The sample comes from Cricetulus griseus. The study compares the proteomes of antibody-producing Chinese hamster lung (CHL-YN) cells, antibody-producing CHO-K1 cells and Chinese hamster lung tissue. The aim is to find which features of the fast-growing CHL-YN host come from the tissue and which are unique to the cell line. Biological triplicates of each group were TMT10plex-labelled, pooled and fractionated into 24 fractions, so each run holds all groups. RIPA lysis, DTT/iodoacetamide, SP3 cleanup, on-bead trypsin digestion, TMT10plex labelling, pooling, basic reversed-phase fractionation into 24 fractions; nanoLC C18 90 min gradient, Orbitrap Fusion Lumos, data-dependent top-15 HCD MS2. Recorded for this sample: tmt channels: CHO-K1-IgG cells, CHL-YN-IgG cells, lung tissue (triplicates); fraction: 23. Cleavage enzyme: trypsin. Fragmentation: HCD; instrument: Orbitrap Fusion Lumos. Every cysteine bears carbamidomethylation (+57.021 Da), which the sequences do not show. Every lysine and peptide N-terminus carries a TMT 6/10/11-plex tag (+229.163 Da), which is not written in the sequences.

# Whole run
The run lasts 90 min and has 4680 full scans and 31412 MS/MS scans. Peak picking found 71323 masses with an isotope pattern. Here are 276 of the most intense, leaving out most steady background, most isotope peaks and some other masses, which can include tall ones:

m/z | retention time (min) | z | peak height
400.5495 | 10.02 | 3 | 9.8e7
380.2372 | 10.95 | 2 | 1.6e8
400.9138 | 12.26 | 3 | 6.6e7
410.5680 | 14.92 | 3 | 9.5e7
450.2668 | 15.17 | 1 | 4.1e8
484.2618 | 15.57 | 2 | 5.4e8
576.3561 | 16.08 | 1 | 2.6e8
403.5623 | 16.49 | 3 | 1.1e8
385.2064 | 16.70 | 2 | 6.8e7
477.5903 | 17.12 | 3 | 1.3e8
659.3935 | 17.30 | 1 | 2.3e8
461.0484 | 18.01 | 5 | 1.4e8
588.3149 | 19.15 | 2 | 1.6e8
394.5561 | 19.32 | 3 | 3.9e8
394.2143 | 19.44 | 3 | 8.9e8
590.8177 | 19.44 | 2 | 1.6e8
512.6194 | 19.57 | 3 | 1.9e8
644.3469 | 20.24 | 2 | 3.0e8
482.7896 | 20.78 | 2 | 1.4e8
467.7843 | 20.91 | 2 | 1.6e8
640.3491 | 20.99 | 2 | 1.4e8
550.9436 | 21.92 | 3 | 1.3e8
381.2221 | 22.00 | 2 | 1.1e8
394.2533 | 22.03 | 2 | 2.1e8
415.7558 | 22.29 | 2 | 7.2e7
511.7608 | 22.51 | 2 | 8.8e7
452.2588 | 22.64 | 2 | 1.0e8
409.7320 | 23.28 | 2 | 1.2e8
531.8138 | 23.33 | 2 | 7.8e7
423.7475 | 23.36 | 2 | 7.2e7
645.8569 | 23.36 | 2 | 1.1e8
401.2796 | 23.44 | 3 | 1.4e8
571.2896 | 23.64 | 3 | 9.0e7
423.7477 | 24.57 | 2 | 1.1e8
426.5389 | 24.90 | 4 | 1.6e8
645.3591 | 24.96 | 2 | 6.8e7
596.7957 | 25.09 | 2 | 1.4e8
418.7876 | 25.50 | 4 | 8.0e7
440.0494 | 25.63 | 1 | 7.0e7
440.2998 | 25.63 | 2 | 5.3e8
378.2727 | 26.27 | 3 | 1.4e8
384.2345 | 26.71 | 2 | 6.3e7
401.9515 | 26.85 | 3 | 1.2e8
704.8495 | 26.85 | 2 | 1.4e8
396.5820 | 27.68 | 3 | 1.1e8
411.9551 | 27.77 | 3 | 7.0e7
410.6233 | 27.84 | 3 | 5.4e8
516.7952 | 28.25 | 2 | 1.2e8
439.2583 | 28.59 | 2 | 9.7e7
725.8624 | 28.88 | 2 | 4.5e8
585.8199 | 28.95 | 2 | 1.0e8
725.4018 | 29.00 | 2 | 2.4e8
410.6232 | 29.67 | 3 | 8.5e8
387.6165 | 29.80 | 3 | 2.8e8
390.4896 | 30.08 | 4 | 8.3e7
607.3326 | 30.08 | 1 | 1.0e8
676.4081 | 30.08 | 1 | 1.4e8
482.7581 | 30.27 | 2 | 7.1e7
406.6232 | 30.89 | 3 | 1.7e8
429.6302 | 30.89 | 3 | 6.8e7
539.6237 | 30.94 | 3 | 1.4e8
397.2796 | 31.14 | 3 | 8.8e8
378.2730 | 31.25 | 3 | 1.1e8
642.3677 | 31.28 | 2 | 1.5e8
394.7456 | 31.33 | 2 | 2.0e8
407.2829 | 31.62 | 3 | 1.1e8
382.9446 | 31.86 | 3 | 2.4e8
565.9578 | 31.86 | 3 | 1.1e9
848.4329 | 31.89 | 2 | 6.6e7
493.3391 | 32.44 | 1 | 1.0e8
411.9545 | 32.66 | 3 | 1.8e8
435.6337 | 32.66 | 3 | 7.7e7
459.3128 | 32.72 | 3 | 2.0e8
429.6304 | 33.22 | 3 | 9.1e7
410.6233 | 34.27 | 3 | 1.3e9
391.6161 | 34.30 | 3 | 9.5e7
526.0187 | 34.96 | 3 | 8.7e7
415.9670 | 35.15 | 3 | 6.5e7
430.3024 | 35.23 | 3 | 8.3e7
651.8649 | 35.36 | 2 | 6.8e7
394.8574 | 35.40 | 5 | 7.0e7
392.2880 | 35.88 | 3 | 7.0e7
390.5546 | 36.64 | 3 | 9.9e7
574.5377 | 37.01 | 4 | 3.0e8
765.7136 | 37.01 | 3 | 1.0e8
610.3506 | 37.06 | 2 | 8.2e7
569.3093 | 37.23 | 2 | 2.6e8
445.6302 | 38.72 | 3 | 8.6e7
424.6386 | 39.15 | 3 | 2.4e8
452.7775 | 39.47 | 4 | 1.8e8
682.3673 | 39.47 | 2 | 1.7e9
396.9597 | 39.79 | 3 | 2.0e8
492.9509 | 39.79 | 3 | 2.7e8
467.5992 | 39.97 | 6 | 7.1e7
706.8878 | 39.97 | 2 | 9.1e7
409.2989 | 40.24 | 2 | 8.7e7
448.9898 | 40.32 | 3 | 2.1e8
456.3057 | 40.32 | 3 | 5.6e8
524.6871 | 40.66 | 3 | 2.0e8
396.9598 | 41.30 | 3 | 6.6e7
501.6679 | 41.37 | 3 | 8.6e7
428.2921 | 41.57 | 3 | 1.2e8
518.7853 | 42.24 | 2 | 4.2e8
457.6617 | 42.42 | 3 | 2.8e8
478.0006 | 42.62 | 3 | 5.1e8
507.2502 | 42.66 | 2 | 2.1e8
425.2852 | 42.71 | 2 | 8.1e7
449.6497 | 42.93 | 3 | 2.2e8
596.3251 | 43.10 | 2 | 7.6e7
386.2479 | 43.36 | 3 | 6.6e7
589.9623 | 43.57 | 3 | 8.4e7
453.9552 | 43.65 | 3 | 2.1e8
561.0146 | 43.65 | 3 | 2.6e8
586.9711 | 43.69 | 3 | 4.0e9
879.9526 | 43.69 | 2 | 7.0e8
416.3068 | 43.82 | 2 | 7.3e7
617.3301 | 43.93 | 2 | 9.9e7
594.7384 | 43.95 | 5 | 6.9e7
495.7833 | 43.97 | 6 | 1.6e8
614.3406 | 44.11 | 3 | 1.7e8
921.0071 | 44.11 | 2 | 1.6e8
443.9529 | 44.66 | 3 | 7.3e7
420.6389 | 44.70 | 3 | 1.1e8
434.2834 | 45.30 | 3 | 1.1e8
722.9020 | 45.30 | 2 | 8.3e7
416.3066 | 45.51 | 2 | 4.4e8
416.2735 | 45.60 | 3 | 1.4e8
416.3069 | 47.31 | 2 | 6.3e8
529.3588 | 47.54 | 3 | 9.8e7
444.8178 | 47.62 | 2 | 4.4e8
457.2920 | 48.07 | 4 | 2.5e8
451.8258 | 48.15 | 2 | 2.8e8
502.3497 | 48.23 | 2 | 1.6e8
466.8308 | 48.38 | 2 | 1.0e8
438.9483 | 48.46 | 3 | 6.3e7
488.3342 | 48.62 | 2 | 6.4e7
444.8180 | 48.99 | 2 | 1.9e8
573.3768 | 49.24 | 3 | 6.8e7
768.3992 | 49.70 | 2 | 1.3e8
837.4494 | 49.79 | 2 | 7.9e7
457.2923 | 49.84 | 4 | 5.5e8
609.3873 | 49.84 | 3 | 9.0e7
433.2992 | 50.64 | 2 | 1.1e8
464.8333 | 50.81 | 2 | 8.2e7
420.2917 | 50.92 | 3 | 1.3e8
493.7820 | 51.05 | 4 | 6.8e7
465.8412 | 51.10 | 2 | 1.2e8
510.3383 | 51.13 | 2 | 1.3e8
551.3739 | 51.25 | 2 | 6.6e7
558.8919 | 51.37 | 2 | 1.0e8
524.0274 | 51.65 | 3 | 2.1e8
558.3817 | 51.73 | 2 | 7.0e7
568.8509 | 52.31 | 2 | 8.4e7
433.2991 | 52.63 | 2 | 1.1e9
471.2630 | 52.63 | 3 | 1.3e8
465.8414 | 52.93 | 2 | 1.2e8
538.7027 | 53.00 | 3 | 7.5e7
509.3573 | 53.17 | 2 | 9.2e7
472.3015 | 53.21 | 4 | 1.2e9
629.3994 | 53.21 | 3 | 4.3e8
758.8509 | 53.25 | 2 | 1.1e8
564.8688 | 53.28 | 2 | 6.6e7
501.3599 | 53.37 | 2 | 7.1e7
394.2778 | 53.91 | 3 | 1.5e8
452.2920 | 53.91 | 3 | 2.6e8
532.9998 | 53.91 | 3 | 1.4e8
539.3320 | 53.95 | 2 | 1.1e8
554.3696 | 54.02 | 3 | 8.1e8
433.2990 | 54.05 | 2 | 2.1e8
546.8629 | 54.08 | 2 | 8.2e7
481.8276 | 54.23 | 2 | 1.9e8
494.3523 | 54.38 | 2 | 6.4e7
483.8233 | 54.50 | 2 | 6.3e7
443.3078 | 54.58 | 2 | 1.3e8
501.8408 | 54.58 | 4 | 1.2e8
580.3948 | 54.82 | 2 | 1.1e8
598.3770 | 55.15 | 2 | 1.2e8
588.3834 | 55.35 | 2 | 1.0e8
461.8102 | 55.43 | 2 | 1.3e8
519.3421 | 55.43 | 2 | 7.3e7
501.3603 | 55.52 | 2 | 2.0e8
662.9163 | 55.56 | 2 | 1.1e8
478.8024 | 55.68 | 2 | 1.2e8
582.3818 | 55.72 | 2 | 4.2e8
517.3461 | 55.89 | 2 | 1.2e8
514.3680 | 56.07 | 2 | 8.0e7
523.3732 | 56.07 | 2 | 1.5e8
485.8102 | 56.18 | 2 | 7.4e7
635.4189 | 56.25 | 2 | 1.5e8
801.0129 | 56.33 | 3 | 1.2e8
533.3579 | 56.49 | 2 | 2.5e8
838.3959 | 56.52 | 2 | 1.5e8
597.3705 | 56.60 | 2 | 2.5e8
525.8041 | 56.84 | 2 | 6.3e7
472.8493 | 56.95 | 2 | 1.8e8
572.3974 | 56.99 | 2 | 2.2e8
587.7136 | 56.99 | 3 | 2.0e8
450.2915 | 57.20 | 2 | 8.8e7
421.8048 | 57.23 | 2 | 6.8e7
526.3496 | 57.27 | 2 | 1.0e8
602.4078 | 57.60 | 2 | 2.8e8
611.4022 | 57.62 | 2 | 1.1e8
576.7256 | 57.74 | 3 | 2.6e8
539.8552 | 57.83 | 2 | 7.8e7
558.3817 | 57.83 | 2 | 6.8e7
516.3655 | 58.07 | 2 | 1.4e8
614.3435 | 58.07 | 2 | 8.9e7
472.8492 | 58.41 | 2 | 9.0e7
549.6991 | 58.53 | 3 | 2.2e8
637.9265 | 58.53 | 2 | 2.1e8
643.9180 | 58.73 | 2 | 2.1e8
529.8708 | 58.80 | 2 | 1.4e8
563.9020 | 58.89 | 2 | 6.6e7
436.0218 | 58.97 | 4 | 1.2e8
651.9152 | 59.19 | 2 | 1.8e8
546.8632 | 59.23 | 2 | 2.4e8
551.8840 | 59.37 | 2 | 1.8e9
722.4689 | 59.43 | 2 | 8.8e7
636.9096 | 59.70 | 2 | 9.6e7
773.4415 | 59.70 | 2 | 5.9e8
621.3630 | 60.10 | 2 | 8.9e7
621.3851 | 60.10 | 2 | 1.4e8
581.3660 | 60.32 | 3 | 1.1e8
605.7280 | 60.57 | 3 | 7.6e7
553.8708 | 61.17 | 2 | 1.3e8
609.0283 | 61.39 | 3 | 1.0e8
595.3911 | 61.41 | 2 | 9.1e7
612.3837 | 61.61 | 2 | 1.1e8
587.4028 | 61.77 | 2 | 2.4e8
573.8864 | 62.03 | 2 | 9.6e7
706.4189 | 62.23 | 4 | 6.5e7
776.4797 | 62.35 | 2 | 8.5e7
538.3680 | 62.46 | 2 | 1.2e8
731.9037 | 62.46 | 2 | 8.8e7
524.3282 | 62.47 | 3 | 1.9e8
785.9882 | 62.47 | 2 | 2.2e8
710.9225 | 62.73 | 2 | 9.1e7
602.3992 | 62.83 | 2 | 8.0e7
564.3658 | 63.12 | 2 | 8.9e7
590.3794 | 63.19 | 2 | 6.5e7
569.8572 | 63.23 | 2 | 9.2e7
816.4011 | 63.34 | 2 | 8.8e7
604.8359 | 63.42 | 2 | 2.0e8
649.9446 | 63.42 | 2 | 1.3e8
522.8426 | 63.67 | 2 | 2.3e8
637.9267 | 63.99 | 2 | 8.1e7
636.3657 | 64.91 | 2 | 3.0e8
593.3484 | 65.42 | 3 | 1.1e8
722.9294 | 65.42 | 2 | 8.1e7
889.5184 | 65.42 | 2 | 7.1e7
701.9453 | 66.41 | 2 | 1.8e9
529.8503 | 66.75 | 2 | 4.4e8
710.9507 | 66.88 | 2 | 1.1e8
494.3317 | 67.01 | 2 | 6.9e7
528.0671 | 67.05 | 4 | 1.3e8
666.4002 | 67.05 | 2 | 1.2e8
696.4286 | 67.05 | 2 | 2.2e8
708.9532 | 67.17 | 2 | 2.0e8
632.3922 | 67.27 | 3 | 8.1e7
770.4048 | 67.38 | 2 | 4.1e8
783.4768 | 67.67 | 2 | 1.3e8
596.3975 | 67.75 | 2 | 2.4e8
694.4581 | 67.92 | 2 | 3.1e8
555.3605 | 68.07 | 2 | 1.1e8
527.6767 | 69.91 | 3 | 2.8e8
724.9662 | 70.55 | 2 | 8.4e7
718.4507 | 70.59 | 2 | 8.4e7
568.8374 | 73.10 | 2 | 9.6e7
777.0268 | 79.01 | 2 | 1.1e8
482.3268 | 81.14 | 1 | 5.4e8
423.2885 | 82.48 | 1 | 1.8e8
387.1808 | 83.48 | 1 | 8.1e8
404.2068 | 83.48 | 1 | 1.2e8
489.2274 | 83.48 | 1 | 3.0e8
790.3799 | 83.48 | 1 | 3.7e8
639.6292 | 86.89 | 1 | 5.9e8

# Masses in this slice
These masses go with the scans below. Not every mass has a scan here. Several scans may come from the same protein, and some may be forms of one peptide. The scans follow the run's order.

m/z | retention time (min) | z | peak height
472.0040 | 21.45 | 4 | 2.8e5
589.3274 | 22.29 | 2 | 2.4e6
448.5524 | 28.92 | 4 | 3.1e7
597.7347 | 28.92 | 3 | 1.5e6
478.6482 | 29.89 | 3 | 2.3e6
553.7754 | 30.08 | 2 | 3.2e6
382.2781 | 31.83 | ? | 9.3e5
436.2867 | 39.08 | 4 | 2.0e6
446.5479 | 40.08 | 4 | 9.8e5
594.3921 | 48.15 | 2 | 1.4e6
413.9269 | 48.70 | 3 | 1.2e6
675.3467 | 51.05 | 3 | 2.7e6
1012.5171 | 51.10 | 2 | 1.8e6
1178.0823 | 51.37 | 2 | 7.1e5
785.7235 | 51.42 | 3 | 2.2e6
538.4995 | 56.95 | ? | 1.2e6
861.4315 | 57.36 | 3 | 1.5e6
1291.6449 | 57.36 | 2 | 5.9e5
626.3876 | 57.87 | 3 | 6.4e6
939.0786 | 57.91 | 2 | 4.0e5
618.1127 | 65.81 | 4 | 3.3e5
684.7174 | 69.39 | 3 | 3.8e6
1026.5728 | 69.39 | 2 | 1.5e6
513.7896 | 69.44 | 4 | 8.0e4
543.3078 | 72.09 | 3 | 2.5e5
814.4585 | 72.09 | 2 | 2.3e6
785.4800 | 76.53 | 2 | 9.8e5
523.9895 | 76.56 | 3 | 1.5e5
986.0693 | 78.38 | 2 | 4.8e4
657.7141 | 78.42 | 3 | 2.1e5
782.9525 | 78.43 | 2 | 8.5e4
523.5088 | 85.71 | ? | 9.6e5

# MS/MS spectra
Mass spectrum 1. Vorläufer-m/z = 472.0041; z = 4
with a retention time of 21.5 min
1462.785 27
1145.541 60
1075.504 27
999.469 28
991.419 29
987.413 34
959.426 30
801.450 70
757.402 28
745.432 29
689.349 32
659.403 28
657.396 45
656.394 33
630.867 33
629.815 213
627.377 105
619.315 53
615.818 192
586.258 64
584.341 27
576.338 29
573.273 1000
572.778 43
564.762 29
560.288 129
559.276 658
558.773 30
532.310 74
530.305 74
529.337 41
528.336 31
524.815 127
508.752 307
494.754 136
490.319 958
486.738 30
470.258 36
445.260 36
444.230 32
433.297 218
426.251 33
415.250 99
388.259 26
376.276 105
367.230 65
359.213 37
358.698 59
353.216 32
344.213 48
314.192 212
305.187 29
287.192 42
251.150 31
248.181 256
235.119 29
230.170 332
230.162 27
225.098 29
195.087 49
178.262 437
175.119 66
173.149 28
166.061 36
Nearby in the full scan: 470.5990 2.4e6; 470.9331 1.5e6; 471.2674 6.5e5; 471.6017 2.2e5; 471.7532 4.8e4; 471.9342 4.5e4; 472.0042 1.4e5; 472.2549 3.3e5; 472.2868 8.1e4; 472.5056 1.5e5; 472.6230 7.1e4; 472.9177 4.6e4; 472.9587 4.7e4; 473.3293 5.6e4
Putative IDs:
1) NTDRNGEELHGGK - 0.99
Annotated peaks: {"376.276": "y1", "433.297": "y2", "490.319": "y3", "627.377": "y4", "314.192": "y4 2+", "344.213": "b1", "445.260": "b2", "560.288": "b3", "358.698": "b4 2+", "444.230": "b6 2+", "508.752": "b7 2+", "1145.541": "b8", "573.273": "b8 2+", "629.815": "b9 2+", "426.251": "y6-H2O 2+", "999.469": "b7-NH3", "564.762": "b8-NH3 2+", "195.087": "int. HG", "251.150": "int. LH", "230.170": "cleaved tag"}

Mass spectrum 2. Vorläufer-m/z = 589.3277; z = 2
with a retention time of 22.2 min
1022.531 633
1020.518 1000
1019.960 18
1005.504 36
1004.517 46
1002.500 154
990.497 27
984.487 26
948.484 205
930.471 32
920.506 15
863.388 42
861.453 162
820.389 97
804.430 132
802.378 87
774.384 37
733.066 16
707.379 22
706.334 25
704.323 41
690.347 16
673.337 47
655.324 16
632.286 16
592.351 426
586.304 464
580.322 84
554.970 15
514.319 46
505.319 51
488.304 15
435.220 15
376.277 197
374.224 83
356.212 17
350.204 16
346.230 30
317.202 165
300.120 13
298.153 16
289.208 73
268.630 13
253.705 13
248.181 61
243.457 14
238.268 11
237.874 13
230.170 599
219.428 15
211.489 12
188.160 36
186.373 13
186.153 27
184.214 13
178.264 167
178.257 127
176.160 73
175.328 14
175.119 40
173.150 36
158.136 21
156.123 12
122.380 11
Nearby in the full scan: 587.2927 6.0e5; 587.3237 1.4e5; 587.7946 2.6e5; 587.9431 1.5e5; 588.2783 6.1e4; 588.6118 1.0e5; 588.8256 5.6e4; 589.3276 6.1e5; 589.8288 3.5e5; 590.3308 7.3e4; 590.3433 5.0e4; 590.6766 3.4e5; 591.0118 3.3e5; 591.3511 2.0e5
Putative IDs:
1) SGPDSEK - 0.90
Annotated peaks: {"376.277": "y1", "505.319": "y2", "592.351": "y3", "707.379": "y4", "804.430": "y5", "861.453": "y6", "317.202": "b1", "374.224": "b2", "586.304": "b4", "673.337": "b5", "802.378": "b6", "690.347": "y4-NH3", "356.212": "b2-H2O", "655.324": "b5-H2O", "289.208": "a1", "346.230": "a2", "774.384": "a6", "580.322": "precursor-H2O 2+", "300.120": "int. PDS", "230.170": "cleaved tag"}

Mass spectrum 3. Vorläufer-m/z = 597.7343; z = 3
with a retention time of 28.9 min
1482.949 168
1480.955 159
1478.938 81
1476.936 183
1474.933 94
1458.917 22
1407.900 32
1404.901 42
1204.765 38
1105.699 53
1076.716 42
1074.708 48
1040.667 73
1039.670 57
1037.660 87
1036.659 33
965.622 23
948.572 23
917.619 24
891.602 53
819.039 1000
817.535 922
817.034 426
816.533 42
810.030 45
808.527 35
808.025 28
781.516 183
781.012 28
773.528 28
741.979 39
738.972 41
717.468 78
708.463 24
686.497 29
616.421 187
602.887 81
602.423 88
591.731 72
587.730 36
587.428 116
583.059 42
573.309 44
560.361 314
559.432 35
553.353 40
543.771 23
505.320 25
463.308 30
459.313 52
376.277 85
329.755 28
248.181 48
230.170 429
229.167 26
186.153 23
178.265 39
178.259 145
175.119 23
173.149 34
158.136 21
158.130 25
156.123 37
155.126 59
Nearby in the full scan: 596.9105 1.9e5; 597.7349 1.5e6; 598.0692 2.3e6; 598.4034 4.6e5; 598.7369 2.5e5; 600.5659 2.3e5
Putative IDs:
1) KVSTKPSK - 0.99
Annotated peaks: {"376.277": "y1", "463.308": "y2", "560.361": "y3", "917.619": "y4", "459.313": "y4 2+", "1105.699": "y6", "553.353": "y6 2+", "1204.765": "y7", "602.887": "y7 2+", "587.428": "b1", "686.497": "b2", "773.528": "b3", "616.421": "b5 2+", "708.463": "b7 2+", "559.432": "a1", "591.731": "precursor-H2O 3+", "230.170": "cleaved tag"}

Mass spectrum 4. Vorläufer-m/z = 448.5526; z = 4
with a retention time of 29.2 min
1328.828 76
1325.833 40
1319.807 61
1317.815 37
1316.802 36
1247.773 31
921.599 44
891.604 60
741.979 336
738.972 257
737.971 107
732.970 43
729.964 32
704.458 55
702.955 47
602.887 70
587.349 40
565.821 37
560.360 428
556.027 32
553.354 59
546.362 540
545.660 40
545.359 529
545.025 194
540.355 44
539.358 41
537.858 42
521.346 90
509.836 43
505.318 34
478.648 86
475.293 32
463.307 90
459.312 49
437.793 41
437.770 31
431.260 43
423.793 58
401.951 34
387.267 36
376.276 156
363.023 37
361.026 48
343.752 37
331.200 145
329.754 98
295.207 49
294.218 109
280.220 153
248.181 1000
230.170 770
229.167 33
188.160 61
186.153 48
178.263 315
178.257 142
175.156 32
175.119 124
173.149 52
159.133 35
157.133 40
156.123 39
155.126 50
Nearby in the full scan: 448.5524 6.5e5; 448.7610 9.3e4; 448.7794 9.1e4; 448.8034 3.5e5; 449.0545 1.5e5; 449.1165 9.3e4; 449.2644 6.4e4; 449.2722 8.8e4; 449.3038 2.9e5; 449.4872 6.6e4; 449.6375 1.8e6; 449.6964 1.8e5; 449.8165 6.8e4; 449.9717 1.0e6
Same neutral mass as scan 3, in a different charge state and at about the same time. The peaks in common include scan 3's y1, y2, y3, y4 2+, y6 2+ and y7 2+.
Putative IDs:
1) KVSTKPSK - 0.90
Annotated peaks: {"376.276": "y1", "463.307": "y2", "560.360": "y3", "459.312": "y4 2+", "509.836": "y5 2+", "553.354": "y6 2+", "602.887": "y7 2+", "294.218": "b1 2+", "343.752": "b2 2+", "387.267": "b3 2+", "437.793": "b4 2+", "230.170": "cleaved tag"}

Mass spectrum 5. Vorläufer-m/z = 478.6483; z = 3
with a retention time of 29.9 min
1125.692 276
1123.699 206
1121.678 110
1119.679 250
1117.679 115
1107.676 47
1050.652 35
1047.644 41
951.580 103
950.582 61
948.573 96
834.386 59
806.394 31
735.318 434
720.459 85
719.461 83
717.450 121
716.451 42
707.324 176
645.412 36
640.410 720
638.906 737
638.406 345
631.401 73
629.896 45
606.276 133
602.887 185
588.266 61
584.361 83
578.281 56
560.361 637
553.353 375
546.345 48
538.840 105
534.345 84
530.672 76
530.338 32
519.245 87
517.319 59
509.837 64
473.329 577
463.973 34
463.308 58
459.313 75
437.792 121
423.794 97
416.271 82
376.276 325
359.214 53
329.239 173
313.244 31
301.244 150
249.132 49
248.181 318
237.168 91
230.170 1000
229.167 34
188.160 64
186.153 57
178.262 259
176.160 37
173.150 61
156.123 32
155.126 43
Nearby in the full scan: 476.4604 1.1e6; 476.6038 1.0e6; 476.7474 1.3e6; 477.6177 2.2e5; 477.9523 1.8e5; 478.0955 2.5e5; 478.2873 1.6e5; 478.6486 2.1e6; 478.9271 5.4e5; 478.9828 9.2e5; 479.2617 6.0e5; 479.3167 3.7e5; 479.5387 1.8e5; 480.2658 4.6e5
Against scan 3, this peptide measures about 357.26 Da lighter. Recurring here: scan 3's y1, y2, y3, y4 2+ and y6 2+. Moved by the same mass, divided by the ion's charge: scan 3's b2 to 329.239 (b1 here), b3 to 416.271 (b2 here), b5 2+ to 437.792 (b4 2+ here).
Putative IDs:
1) VSTKPSK - 0.99
Annotated peaks: {"376.276": "y1", "463.308": "y2", "560.361": "y3", "459.313": "y4 2+", "509.837": "y5 2+", "553.353": "y6 2+", "329.239": "b1", "416.271": "b2", "517.319": "b3", "437.792": "b4 2+", "301.244": "a1", "546.345": "int. STK", "230.170": "cleaved tag"}

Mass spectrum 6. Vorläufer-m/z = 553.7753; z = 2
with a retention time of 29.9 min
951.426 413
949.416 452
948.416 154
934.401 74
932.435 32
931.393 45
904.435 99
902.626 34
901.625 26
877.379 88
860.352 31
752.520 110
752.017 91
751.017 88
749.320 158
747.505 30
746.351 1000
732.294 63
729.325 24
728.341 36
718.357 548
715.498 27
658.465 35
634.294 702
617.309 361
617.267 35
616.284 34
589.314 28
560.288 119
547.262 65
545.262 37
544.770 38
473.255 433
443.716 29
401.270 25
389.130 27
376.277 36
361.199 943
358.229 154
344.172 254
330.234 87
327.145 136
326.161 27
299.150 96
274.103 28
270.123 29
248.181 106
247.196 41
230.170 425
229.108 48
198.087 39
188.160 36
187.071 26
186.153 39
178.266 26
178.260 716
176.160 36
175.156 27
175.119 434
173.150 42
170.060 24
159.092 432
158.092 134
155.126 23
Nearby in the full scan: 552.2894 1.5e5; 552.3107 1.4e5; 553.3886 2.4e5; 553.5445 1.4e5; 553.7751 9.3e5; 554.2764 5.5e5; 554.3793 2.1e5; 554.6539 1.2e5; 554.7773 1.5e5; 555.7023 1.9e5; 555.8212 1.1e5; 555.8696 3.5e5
Putative IDs:
1) QDSGEWR - 0.99
Annotated peaks: {"175.119": "y1", "361.199": "y2", "547.262": "y4", "634.294": "y5", "749.320": "y6", "358.229": "b1", "473.255": "b2", "560.288": "b3", "617.309": "b4", "746.351": "b5", "932.435": "b6", "158.092": "y1-NH3", "344.172": "y2-NH3", "616.284": "y5-H2O", "617.267": "y5-NH3", "732.294": "y6-NH3", "728.341": "b5-H2O", "729.325": "b5-NH3", "330.234": "a1", "589.314": "a4", "718.357": "a5", "904.435": "a6", "544.770": "precursor-H2O 2+", "545.262": "precursor-NH3 2+", "187.071": "int. GE", "274.103": "int. SGE", "389.130": "int. DSGE", "159.092": "W immonium", "230.170": "cleaved tag"}

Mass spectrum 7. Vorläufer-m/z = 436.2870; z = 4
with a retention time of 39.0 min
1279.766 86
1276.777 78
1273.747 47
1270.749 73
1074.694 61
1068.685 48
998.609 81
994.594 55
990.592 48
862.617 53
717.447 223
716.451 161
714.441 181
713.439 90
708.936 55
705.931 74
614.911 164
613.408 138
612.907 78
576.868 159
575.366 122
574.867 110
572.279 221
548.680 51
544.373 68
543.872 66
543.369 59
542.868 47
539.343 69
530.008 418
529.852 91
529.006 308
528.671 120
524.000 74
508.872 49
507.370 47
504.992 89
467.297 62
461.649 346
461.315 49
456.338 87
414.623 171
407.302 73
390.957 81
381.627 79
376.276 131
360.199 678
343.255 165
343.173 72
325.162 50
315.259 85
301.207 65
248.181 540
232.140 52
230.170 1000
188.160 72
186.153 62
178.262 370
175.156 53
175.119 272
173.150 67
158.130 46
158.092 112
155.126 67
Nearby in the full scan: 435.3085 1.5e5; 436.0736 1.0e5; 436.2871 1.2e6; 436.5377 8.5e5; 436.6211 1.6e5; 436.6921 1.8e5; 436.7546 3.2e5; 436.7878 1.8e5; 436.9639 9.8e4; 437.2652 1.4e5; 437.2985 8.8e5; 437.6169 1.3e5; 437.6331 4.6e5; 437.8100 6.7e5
Putative IDs:
1) LLKKPDQGR - 0.99
Annotated peaks: {"175.119": "y1", "232.140": "y2", "360.199": "y3", "572.279": "y5", "467.297": "y8 3+", "343.255": "b1", "456.338": "b2", "407.302": "b3 2+", "390.957": "b4 3+", "461.649": "b6 3+", "158.092": "y1-NH3", "343.173": "y3-NH3", "315.259": "a1", "230.170": "cleaved tag"}

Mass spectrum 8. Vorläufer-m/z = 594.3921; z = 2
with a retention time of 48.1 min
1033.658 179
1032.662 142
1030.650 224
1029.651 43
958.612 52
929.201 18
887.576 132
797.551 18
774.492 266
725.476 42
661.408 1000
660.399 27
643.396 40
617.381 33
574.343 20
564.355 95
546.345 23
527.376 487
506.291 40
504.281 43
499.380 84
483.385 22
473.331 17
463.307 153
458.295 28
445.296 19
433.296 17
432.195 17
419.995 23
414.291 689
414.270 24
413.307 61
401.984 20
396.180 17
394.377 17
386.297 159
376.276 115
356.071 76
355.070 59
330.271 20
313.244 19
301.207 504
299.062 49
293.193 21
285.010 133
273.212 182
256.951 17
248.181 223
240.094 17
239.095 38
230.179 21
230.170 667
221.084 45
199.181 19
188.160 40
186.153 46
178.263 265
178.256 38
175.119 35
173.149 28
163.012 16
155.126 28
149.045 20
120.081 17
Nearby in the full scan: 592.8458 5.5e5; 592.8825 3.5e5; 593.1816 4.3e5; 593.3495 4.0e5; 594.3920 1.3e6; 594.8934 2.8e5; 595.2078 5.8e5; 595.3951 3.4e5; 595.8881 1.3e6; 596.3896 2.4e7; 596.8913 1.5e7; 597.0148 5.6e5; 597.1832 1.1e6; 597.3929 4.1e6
Putative IDs:
1) AILPTSK - 0.99
Annotated peaks: {"376.276": "y1", "463.307": "y2", "564.355": "y3", "661.408": "y4", "774.492": "y5", "887.576": "y6", "301.207": "b1", "414.291": "b2", "527.376": "b3", "725.476": "b5", "445.296": "y2-H2O", "546.345": "y3-H2O", "643.396": "y4-H2O", "273.212": "a1", "386.297": "a2", "499.380": "a3", "230.170": "cleaved tag"}

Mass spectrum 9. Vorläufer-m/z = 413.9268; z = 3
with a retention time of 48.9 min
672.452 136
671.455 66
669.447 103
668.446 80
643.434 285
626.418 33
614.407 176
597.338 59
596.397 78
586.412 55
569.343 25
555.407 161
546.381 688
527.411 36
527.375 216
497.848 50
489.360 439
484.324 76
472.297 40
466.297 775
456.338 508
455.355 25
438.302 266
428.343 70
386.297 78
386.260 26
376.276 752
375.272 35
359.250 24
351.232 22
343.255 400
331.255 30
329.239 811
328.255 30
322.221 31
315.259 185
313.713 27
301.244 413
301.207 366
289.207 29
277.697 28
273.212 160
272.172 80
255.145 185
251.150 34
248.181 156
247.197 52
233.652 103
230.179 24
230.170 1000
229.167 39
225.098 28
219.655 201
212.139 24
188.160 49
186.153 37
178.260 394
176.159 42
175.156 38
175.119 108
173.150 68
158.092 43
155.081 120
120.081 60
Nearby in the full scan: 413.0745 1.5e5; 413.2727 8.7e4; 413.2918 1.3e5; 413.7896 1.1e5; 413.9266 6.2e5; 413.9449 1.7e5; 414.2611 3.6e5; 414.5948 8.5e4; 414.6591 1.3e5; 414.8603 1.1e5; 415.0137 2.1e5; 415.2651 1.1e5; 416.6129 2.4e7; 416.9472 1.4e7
Putative IDs:
1) VHMPGLK - 0.98
Annotated peaks: {"376.276": "y1", "489.360": "y2", "546.381": "y3", "643.434": "y4", "322.221": "y4 2+", "329.239": "b1", "466.297": "b2", "233.652": "b2 2+", "597.338": "b3", "359.250": "y1-NH3", "301.244": "a1", "438.302": "a2", "569.343": "a3", "155.081": "int. PG", "230.170": "cleaved tag"}

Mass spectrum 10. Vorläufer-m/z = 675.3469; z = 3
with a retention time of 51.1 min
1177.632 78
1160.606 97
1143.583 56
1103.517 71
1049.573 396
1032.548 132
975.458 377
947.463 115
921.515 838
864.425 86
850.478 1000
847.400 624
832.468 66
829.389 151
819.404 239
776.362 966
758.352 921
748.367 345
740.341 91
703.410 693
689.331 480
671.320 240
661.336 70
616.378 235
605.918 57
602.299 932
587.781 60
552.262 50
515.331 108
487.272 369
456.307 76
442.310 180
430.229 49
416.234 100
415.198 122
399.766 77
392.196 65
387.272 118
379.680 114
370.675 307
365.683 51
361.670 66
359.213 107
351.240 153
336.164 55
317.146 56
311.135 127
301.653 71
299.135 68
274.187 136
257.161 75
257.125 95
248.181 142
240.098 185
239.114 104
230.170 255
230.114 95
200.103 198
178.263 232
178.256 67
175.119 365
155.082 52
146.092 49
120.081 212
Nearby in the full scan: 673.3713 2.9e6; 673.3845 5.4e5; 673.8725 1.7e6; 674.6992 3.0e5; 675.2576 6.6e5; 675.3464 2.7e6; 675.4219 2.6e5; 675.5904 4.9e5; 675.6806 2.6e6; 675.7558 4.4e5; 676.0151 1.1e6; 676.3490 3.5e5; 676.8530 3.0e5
Putative IDs:
1) EGADSSAQQAFSTQIVR - 0.99
Annotated peaks: {"175.119": "y1", "274.187": "y2", "387.272": "y3", "515.331": "y4", "616.378": "y5", "703.410": "y6", "850.478": "y7", "921.515": "y8", "1049.573": "y9", "1177.632": "y10", "359.213": "b1", "416.234": "b2", "487.272": "b3", "602.299": "b4", "689.331": "b5", "776.362": "b6", "847.400": "b7", "975.458": "b8", "1103.517": "b9", "257.161": "y2-NH3", "832.468": "y7-H2O", "1032.548": "y9-NH3", "1160.606": "y10-NH3", "671.320": "b5-H2O", "758.352": "b6-H2O", "829.389": "b7-H2O", "661.336": "a5", "748.367": "a6", "819.404": "a7", "947.463": "a8", "200.103": "int. AQ", "230.114": "int. TQ", "257.125": "int. QQ", "299.135": "int. STQ-H2O", "317.146": "int. STQ", "430.229": "int. STQI", "120.081": "F immonium", "230.170": "cleaved tag"}

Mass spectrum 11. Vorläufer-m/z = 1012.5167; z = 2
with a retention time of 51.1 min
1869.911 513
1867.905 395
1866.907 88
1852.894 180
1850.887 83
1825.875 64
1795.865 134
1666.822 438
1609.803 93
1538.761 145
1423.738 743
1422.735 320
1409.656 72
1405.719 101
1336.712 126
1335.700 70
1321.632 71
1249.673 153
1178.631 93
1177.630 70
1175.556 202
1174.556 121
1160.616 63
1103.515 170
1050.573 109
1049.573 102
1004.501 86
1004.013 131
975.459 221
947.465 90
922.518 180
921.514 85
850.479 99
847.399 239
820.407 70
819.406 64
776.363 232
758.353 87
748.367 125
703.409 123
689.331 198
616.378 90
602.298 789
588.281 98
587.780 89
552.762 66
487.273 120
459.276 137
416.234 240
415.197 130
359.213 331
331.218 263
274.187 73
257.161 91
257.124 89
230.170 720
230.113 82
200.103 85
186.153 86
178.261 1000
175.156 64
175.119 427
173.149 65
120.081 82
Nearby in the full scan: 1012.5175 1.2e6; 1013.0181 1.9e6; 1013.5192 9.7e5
Same neutral mass as scan 10, at another charge and at about the same time. The peaks in common include scan 10's y1, y2, y5, y6, y7, y8, y9 and y10.
Putative IDs:
1) EGADSSAQQAFSTQIVR - 0.99
Annotated peaks: {"175.119": "y1", "274.187": "y2", "616.378": "y5", "703.409": "y6", "850.479": "y7", "921.514": "y8", "1049.573": "y9", "1177.630": "y10", "1335.700": "y12", "1422.735": "y13", "359.213": "b1", "416.234": "b2", "487.273": "b3", "602.298": "b4", "689.331": "b5", "776.363": "b6", "847.399": "b7", "975.459": "b8", "1103.515": "b9", "1174.556": "b10", "1321.632": "b11", "257.161": "y2-NH3", "1160.616": "y10-NH3", "1405.719": "y13-NH3", "758.353": "b6-H2O", "331.218": "a1", "459.276": "a3", "748.367": "a6", "819.406": "a7", "947.465": "a8", "200.103": "int. AQ", "230.113": "int. TQ", "257.124": "int. QQ", "415.197": "int. SAQQ", "120.081": "F immonium", "230.170": "cleaved tag", "1050.573": "y9 isotope", "1178.631": "y10 isotope"}

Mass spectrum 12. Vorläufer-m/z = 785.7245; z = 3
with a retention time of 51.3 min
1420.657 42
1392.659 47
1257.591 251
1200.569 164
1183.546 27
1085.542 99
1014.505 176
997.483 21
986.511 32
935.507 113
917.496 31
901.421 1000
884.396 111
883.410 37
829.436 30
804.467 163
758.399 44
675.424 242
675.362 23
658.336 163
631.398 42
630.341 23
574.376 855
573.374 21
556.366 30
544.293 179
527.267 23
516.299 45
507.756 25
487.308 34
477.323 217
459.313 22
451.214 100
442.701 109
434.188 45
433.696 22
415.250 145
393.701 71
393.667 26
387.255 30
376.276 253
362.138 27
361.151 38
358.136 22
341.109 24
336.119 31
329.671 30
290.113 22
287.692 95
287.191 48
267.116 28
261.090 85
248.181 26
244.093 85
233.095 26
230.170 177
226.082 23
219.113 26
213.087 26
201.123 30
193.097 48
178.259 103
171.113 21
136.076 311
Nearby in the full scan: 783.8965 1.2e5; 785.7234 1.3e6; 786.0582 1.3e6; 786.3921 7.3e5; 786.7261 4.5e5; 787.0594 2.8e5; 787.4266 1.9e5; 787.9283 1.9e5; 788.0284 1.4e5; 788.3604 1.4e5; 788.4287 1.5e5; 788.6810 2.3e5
Putative IDs:
1) GQENQDIADGYMETPTK - 0.99
Annotated peaks: {"376.276": "y1", "477.323": "y2", "574.376": "y3", "287.692": "y3 2+", "675.424": "y4", "804.467": "y5", "935.507": "y6", "287.191": "b1", "415.250": "b2", "544.293": "b3", "658.336": "b4", "901.421": "b6", "1014.505": "b7", "1085.542": "b8", "1200.569": "b9", "1257.591": "b10", "1420.657": "b11", "459.313": "y2-H2O", "556.366": "y3-H2O", "917.496": "y6-H2O", "527.267": "b3-NH3", "883.410": "b6-H2O", "884.396": "b6-NH3", "997.483": "b7-NH3", "1183.546": "b9-NH3", "387.255": "a2", "516.299": "a3", "630.341": "a4", "986.511": "a7", "1392.659": "a11", "226.082": "int. EN-H2O", "233.095": "int. ME-CO", "244.093": "int. EN", "261.090": "int. ME", "336.119": "int. DGY", "358.136": "int. NQD", "362.138": "int. MET", "136.076": "Y immonium", "230.170": "cleaved tag"}

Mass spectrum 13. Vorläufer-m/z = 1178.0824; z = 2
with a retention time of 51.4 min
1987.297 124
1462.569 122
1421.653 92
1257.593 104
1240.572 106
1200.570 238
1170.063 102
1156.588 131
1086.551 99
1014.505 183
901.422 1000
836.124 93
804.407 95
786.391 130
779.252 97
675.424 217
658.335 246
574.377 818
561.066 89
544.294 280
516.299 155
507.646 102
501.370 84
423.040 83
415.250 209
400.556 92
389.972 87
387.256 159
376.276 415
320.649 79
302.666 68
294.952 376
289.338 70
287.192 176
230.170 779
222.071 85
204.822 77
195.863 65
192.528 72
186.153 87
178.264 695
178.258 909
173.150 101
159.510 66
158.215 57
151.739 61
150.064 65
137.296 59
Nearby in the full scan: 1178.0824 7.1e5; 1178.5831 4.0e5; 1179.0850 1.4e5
The same neutral mass as scan 12, at another charge and at about the same time. Shared peaks include scan 12's b4, b6, b7, b9, b10, y1, y3 and y4.
Putative IDs:
1) GQENQDIADGYMETPTK - 0.99
Annotated peaks: {"376.276": "y1", "574.377": "y3", "675.424": "y4", "287.192": "b1", "415.250": "b2", "544.294": "b3", "658.335": "b4", "786.391": "b5", "901.422": "b6", "1014.505": "b7", "1200.570": "b9", "1257.593": "b10", "1240.572": "b10-NH3", "387.256": "a2", "516.299": "a3", "230.170": "cleaved tag"}

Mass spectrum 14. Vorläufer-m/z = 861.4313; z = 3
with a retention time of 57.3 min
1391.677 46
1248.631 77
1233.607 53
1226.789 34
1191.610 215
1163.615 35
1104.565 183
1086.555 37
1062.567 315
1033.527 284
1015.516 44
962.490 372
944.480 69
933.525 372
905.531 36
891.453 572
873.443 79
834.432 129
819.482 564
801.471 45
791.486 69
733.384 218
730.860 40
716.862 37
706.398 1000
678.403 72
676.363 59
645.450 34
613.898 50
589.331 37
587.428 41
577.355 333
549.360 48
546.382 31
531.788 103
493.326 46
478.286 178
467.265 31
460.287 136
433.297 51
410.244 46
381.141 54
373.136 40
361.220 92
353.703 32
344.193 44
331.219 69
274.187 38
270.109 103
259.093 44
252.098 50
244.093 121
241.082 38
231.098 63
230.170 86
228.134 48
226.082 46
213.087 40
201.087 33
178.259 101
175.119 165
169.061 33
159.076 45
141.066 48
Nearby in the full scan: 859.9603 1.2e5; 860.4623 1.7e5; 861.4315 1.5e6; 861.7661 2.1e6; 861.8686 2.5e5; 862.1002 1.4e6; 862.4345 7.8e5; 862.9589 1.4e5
Putative IDs:
1) TFVEINEEGTEAAAGTGSEVSVR - 0.99
Annotated peaks: {"175.119": "y1", "274.187": "y2", "361.220": "y3", "460.287": "y4", "589.331": "y5", "676.363": "y6", "733.384": "y7", "834.432": "y8", "891.453": "y9", "962.490": "y10", "1033.527": "y11", "1104.565": "y12", "1233.607": "y13", "1391.677": "y15", "331.219": "b1", "478.286": "b2", "577.355": "b3", "706.398": "b4", "819.482": "b5", "933.525": "b6", "1062.567": "b7", "1191.610": "b8", "1248.631": "b9", "344.193": "y3-NH3", "873.443": "y9-H2O", "944.480": "y10-H2O", "1015.516": "y11-H2O", "1086.555": "y12-H2O", "801.471": "b5-H2O", "549.360": "a3", "678.403": "a4", "791.486": "a5", "905.531": "a6", "1163.615": "a8", "141.066": "int. GT-H2O", "159.076": "int. GT", "201.087": "int. EA", "213.087": "int. TE-H2O", "226.082": "int. NE-H2O", "228.134": "int. IN", "231.098": "int. TE", "241.082": "int. EE-H2O", "244.093": "int. NE", "259.093": "int. EE", "373.136": "int. NEE", "230.170": "cleaved tag"}

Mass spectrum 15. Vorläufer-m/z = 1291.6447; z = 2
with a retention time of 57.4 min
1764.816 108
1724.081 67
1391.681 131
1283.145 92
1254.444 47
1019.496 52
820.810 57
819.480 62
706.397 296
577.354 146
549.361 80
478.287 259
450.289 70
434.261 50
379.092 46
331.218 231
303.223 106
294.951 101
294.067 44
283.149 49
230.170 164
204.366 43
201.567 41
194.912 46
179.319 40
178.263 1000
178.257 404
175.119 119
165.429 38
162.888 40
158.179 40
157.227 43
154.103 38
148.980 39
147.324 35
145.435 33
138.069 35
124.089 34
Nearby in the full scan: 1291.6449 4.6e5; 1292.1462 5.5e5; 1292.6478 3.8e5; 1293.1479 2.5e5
The same neutral mass as scan 14, in a different charge state and at about the same time. Shared peaks include that scan's b1, b2, b3, b4, b5, y1 and y15.
Putative IDs:
1) TFVEINEEGTEAAAGTGSEVSVR - 0.90
Annotated peaks: {"175.119": "y1", "1391.681": "y15", "331.218": "b1", "478.287": "b2", "577.354": "b3", "706.397": "b4", "819.480": "b5", "303.223": "a1", "450.289": "a2", "549.361": "a3", "230.170": "cleaved tag"}

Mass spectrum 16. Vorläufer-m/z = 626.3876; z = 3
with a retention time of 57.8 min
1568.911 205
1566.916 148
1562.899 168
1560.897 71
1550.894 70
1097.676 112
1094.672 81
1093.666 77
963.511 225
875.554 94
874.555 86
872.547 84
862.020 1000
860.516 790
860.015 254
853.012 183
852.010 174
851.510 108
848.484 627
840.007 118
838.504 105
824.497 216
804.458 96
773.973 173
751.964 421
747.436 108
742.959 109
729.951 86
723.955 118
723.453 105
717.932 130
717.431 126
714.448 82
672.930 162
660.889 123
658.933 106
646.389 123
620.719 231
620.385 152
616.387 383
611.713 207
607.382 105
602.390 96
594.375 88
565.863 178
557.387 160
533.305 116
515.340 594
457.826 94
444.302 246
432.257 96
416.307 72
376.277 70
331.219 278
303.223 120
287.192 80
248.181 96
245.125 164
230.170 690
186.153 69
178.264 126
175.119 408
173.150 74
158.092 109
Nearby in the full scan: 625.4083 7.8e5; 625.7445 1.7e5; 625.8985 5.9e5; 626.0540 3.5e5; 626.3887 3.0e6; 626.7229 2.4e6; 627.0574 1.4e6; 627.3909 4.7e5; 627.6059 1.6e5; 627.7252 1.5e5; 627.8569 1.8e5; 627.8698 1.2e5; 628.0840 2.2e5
Putative IDs:
1) TLLKDTTLTGLSR - 0.99
Annotated peaks: {"175.119": "y1", "432.257": "y4", "533.305": "y5", "646.389": "y6", "747.436": "y7", "848.484": "y8", "963.511": "y9", "660.889": "y10 2+", "717.431": "y11 2+", "773.973": "y12 2+", "331.219": "b1", "444.302": "b2", "557.387": "b3", "457.826": "b4 2+", "515.340": "b5 2+", "565.863": "b6 2+", "616.387": "b7 2+", "672.930": "b8 2+", "723.453": "b9 2+", "751.964": "b10 2+", "158.092": "y1-NH3", "245.125": "y2-NH3", "607.382": "b7-H2O 2+", "714.448": "b9-H2O 2+", "742.959": "b10-H2O 2+", "303.223": "a1", "416.307": "a2", "620.385": "precursor-H2O 3+", "230.170": "cleaved tag", "620.719": "precursor-H2O 3+ isotope", "717.932": "y11 2+ isotope", "723.955": "b9 2+ isotope"}

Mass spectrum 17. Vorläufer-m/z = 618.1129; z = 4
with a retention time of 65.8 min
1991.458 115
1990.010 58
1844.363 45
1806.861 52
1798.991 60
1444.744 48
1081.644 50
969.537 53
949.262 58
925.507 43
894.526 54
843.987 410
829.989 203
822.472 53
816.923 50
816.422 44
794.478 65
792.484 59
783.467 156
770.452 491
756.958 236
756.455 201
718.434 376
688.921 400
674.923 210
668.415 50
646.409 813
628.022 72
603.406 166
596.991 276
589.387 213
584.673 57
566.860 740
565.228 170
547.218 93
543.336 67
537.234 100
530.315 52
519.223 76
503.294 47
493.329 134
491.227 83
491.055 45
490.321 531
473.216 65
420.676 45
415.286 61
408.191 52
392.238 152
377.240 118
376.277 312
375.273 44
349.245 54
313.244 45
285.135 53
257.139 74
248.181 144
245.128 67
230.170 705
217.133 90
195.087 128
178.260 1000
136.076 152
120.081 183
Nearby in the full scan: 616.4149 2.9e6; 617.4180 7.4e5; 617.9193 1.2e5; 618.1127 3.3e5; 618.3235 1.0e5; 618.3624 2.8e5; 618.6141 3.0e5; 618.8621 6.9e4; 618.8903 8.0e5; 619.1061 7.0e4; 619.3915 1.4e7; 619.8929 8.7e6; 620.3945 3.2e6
Putative IDs:
1) FLIN[+0.9840]GKPFYFHGVNK - 0.99
Annotated peaks: {"376.277": "y1", "589.387": "y3", "646.409": "y4", "783.467": "y5", "392.238": "y5 2+", "584.673": "y11 3+", "377.240": "b1", "490.321": "b2", "603.406": "b3", "718.434": "b4", "566.860": "b6 2+", "688.921": "b8 2+", "770.452": "b9 2+", "843.987": "b10 2+", "925.507": "y12-NH3 2+", "349.245": "a1", "195.087": "int. HG", "217.133": "int. PF-CO", "245.128": "int. PF", "257.139": "int. FH-CO", "285.135": "int. FH", "408.191": "int. PFY", "415.286": "int. GK", "530.315": "int. N[+0.9840]GK", "120.081": "F immonium", "136.076": "Y immonium", "230.170": "cleaved tag"}

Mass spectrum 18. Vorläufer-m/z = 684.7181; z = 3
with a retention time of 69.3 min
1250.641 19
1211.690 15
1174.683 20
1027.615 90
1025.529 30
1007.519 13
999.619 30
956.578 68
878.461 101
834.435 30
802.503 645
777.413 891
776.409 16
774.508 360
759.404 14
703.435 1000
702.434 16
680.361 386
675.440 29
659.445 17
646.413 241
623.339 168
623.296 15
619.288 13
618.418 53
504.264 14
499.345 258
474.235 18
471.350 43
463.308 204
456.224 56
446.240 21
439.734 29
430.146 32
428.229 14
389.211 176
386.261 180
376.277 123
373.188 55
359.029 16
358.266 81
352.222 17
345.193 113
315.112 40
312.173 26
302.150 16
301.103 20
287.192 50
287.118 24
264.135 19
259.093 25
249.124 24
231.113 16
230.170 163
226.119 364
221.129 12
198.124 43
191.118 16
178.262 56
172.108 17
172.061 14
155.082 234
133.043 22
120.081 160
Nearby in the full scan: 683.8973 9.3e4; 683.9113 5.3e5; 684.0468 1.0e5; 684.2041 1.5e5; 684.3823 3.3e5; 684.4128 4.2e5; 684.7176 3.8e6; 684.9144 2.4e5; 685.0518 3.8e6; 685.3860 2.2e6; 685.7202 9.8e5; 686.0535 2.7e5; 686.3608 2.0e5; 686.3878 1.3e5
Putative IDs:
1) GVLFGVPGAFTPGCSK - 0.99
Annotated peaks: {"376.277": "y1", "463.308": "y2", "623.339": "y3", "312.173": "y3 2+", "680.361": "y4", "777.413": "y5", "389.211": "y5 2+", "878.461": "y6", "439.734": "y6 2+", "1025.529": "y7", "1250.641": "y10", "287.192": "b1", "386.261": "b2", "499.345": "b3", "646.413": "b4", "703.435": "b5", "802.503": "b6", "956.578": "b8", "1027.615": "b9", "1174.683": "b10", "759.404": "y5-H2O", "1007.519": "y7-H2O", "504.264": "y7-H2O 2+", "358.266": "a2", "471.350": "a3", "618.418": "a4", "675.440": "a5", "774.508": "a6", "999.619": "a9", "155.082": "int. PG", "221.129": "int. FT-CO", "226.119": "int. PGA", "231.113": "int. FT-H2O", "249.124": "int. FT", "315.112": "int. PGC", "373.188": "int. PGAF", "474.235": "int. PGAFT", "120.081": "F immonium", "133.043": "C(cam) immonium", "230.170": "cleaved tag"}

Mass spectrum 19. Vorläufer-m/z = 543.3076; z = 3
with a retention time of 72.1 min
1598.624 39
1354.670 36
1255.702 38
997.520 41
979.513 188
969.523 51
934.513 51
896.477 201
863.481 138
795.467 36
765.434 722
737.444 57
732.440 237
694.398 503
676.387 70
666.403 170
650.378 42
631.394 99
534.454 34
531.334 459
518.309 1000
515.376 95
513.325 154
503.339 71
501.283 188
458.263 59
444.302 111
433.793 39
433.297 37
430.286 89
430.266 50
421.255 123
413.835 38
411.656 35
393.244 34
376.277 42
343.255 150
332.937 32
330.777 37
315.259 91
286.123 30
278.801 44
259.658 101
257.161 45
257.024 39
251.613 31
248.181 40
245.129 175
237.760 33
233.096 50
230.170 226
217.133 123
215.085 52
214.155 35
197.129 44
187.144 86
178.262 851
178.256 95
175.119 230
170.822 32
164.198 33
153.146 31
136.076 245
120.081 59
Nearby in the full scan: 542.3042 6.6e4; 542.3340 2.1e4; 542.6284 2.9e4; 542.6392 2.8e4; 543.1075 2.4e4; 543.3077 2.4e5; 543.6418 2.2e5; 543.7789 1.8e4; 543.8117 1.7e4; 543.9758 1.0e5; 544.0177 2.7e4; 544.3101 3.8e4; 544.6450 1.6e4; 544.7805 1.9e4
Putative IDs:
1) LTSYAMTIPFVR - 0.99
Annotated peaks: {"175.119": "y1", "421.255": "y3", "518.309": "y4", "259.658": "y4 2+", "631.394": "y5", "732.440": "y6", "863.481": "y7", "934.513": "y8", "343.255": "b1", "444.302": "b2", "531.334": "b3", "694.398": "b4", "765.434": "b5", "896.477": "b6", "997.520": "b7", "257.161": "y2-NH3", "501.283": "y4-NH3", "513.325": "b3-H2O", "676.387": "b4-H2O", "979.513": "b7-H2O", "315.259": "a1", "503.339": "a3", "666.403": "a4", "737.444": "a5", "969.523": "a7", "215.085": "int. MT-H2O", "217.133": "int. PF-CO", "233.096": "int. MT", "245.129": "int. PF", "120.081": "F immonium", "136.076": "Y immonium", "230.170": "cleaved tag"}

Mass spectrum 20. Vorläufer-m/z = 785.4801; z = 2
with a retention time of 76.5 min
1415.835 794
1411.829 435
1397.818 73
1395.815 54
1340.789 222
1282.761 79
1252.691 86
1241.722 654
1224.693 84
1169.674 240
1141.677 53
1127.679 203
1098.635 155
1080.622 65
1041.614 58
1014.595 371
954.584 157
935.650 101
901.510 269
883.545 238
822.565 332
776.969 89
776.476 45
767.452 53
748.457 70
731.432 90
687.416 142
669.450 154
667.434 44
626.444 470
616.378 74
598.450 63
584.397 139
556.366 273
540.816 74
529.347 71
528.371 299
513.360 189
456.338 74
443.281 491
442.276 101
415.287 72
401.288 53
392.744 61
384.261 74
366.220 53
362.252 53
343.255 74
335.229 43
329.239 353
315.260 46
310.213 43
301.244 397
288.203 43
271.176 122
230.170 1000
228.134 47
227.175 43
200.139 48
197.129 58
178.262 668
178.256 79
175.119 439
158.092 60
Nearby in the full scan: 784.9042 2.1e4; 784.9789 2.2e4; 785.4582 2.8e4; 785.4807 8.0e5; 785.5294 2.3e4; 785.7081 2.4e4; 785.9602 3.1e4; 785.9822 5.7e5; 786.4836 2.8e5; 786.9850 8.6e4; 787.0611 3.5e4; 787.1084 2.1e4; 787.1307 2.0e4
Putative IDs:
1) VNILDVASGALLR - 0.99
Annotated peaks: {"175.119": "y1", "288.203": "y2", "401.288": "y3", "529.347": "y5", "616.378": "y6", "687.416": "y7", "901.510": "y9", "1014.595": "y10", "1127.679": "y11", "1241.722": "y12", "329.239": "b1", "443.281": "b2", "556.366": "b3", "669.450": "b4", "883.545": "b6", "954.584": "b7", "1041.614": "b8", "1098.635": "b9", "1169.674": "b10", "1282.761": "b11", "158.092": "y1-NH3", "271.176": "y2-NH3", "384.261": "y3-NH3", "1224.693": "y12-NH3", "767.452": "b5-NH3", "1080.622": "b9-H2O", "301.244": "a1", "415.287": "a2", "528.371": "a3", "1141.677": "a10", "776.476": "precursor-H2O 2+", "776.969": "precursor-NH3 2+", "200.139": "int. NI-CO", "227.175": "int. IL", "228.134": "int. NI", "230.170": "cleaved tag"}

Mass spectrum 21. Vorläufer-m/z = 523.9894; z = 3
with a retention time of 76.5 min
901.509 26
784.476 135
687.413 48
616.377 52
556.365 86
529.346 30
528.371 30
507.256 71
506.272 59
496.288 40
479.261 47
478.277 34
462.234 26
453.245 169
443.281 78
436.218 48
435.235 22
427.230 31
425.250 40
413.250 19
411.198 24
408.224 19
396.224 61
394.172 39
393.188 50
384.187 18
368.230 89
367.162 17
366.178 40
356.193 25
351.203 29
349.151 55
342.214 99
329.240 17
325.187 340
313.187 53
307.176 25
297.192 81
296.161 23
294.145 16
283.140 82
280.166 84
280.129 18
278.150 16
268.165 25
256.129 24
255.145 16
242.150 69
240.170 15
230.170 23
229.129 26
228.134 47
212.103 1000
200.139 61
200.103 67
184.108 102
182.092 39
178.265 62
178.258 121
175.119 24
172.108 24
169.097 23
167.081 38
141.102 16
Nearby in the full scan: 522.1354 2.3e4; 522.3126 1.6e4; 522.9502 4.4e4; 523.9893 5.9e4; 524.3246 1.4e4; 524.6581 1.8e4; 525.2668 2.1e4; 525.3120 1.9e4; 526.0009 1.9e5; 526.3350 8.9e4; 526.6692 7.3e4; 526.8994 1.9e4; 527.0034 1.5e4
The same neutral mass as scan 20, in a different charge state and at about the same time. The peaks in common include that scan's b1, b2, b3, y1, y5, y6, y7 and y9.
Putative IDs:
1) VNILDVASGALLR - 0.90
Annotated peaks: {"175.119": "y1", "529.346": "y5", "616.377": "y6", "687.413": "y7", "901.509": "y9", "329.240": "b1", "443.281": "b2", "556.365": "b3", "784.476": "b5", "528.371": "a3", "230.170": "cleaved tag"}

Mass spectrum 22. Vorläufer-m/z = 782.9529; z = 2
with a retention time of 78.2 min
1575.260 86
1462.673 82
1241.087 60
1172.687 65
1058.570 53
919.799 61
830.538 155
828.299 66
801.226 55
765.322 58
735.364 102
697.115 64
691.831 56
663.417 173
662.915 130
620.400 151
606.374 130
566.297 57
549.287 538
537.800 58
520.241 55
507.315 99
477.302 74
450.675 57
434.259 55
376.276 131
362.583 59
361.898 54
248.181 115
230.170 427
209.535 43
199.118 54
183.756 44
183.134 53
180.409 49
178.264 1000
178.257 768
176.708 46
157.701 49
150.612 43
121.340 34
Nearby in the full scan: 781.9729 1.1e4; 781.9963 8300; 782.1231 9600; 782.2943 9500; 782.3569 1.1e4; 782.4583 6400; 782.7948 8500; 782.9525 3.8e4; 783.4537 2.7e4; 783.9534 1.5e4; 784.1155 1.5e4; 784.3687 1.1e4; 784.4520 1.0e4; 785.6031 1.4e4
Putative IDs:
1) GFDWPLLMK - 0.99
Annotated peaks: {"376.276": "y1", "507.315": "y2", "620.400": "y3", "830.538": "y5", "434.259": "b2", "549.287": "b3", "735.364": "b4", "230.170": "cleaved tag"}

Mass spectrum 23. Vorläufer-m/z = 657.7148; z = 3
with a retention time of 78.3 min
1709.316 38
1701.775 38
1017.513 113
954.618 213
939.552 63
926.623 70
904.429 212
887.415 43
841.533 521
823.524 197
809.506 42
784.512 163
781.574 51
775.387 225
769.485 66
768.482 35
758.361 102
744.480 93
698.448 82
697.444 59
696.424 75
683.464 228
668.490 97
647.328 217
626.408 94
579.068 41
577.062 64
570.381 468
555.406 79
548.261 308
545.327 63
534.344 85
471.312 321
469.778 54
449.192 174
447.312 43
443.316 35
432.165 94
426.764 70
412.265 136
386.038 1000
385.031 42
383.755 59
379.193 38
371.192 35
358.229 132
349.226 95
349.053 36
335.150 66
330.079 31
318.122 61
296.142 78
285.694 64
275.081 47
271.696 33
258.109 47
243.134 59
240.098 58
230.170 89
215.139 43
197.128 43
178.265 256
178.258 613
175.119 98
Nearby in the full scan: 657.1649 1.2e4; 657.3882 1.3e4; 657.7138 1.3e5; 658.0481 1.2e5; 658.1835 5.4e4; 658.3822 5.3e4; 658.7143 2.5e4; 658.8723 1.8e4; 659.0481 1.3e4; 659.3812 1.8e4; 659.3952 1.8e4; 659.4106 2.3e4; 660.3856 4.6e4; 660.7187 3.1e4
Putative IDs:
1) QIVLTGILEQVVNCR - 0.99
Annotated peaks: {"175.119": "y1", "335.150": "y2", "449.192": "y3", "548.261": "y4", "647.328": "y5", "775.387": "y6", "904.429": "y7", "1017.513": "y8", "358.229": "b1", "471.312": "b2", "570.381": "b3", "683.464": "b4", "784.512": "b5", "841.533": "b6", "954.618": "b7", "318.122": "y2-NH3", "432.165": "y3-NH3", "758.361": "y6-NH3", "823.524": "b6-H2O", "443.316": "a2", "926.623": "a7", "197.128": "int. LT-H2O", "215.139": "int. LT", "240.098": "int. EQ-H2O", "243.134": "int. LE", "258.109": "int. EQ", "275.081": "int. NC", "371.192": "int. LEQ", "230.170": "cleaved tag"}

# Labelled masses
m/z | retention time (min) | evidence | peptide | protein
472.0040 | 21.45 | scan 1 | NTDRNGEELHGGK | Vps35
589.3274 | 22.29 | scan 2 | SGPDSEK | Serpinb10
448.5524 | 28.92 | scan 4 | KVSTKPSK | Hadha
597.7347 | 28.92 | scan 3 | KVSTKPSK | Hadha
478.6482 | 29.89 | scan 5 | VSTKPSK | Hadha
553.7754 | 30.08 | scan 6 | QDSGEWR | Pgm2
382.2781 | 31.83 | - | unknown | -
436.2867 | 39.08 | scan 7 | LLKKPDQGR | Vps35
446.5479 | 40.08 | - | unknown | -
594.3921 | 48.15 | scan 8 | AILPTSK | Pgm2
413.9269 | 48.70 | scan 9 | VHMPGLK | Ahnak2
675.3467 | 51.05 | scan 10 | EGADSSAQQAFSTQIVR | Ahnak2
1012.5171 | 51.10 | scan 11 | EGADSSAQQAFSTQIVR | Ahnak2
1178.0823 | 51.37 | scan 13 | GQENQDIADGYMETPTK | Ahnak2
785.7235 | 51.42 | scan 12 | GQENQDIADGYMETPTK | Ahnak2
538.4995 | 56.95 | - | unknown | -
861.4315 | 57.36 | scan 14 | TFVEINEEGTEAAAGTGSEVSVR | Serpinb10
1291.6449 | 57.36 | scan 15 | TFVEINEEGTEAAAGTGSEVSVR | Serpinb10
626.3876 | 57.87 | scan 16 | TLLKDTTLTGLSR | Hadha
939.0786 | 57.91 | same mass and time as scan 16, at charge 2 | TLLKDTTLTGLSR | Hadha
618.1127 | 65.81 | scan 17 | FLIN[+0.9840]GKPFYFHGVNK | Gusb
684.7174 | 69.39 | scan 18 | GVLFGVPGAFTPGCSK | Prdx5
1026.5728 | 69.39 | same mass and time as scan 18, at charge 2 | GVLFGVPGAFTPGCSK | Prdx5
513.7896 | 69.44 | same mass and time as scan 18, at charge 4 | GVLFGVPGAFTPGCSK | Prdx5
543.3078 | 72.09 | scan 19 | LTSYAMTIPFVR | Hadha
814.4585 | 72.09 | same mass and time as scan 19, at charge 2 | LTSYAMTIPFVR | Hadha
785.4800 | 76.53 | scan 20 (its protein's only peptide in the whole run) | VNILDVASGALLR | Transducin beta-like protein 3 (G3HBQ0) (rests on one peptide)
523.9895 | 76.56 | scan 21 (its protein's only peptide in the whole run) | VNILDVASGALLR | Transducin beta-like protein 3 (G3HBQ0) (rests on one peptide)
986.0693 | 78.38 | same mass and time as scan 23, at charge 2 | QIVLTGILEQVVNCR | Vps35
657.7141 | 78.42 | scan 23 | QIVLTGILEQVVNCR | Vps35
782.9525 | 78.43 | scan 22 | GFDWPLLMK | Gusb
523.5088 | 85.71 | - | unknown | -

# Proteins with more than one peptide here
- Scans 1, 7 and 23: 3 peptides of Vacuolar protein sorting-associated protein 35 (Vps35, A0A3L7HZ98). These scans cover residues 240-254, 660-668 and 682-694 of its 796 residues.
- Scans 2, 14 and 15: 2 peptides of Serpin B10 (Serpinb10, A0A9J7K7K6). These scans cover residues 68-74 and 340-362 of its 397 residues.
- Scans 3, 4, 5, 16 and 19: 4 peptides of Trifunctional enzyme subunit alpha, mitochondrial (Hadha, G3GXQ3). These scans cover residues 255-262, 268-279 and 387-399 of its 763 residues.
- Scans 6 and 8: 2 peptides of Phosphoglucomutase-2 (Pgm2, G3IFE7). These scans cover residues 342-348 and 542-548 of its 620 residues.
- Scans 9, 10, 11, 12 and 13: 3 peptides of Protein AHNAK2 isoform X2 (Ahnak2, A0A9J7FZR3). These scans cover residues 213-229, 1060-1066 and 5926-5942 of its 6223 residues.
- Scans 17 and 22: 2 peptides of Beta-glucuronidase (Gusb, A0A9J7G0H5). These scans cover residues 348-362 and 372-380 of its 676 residues.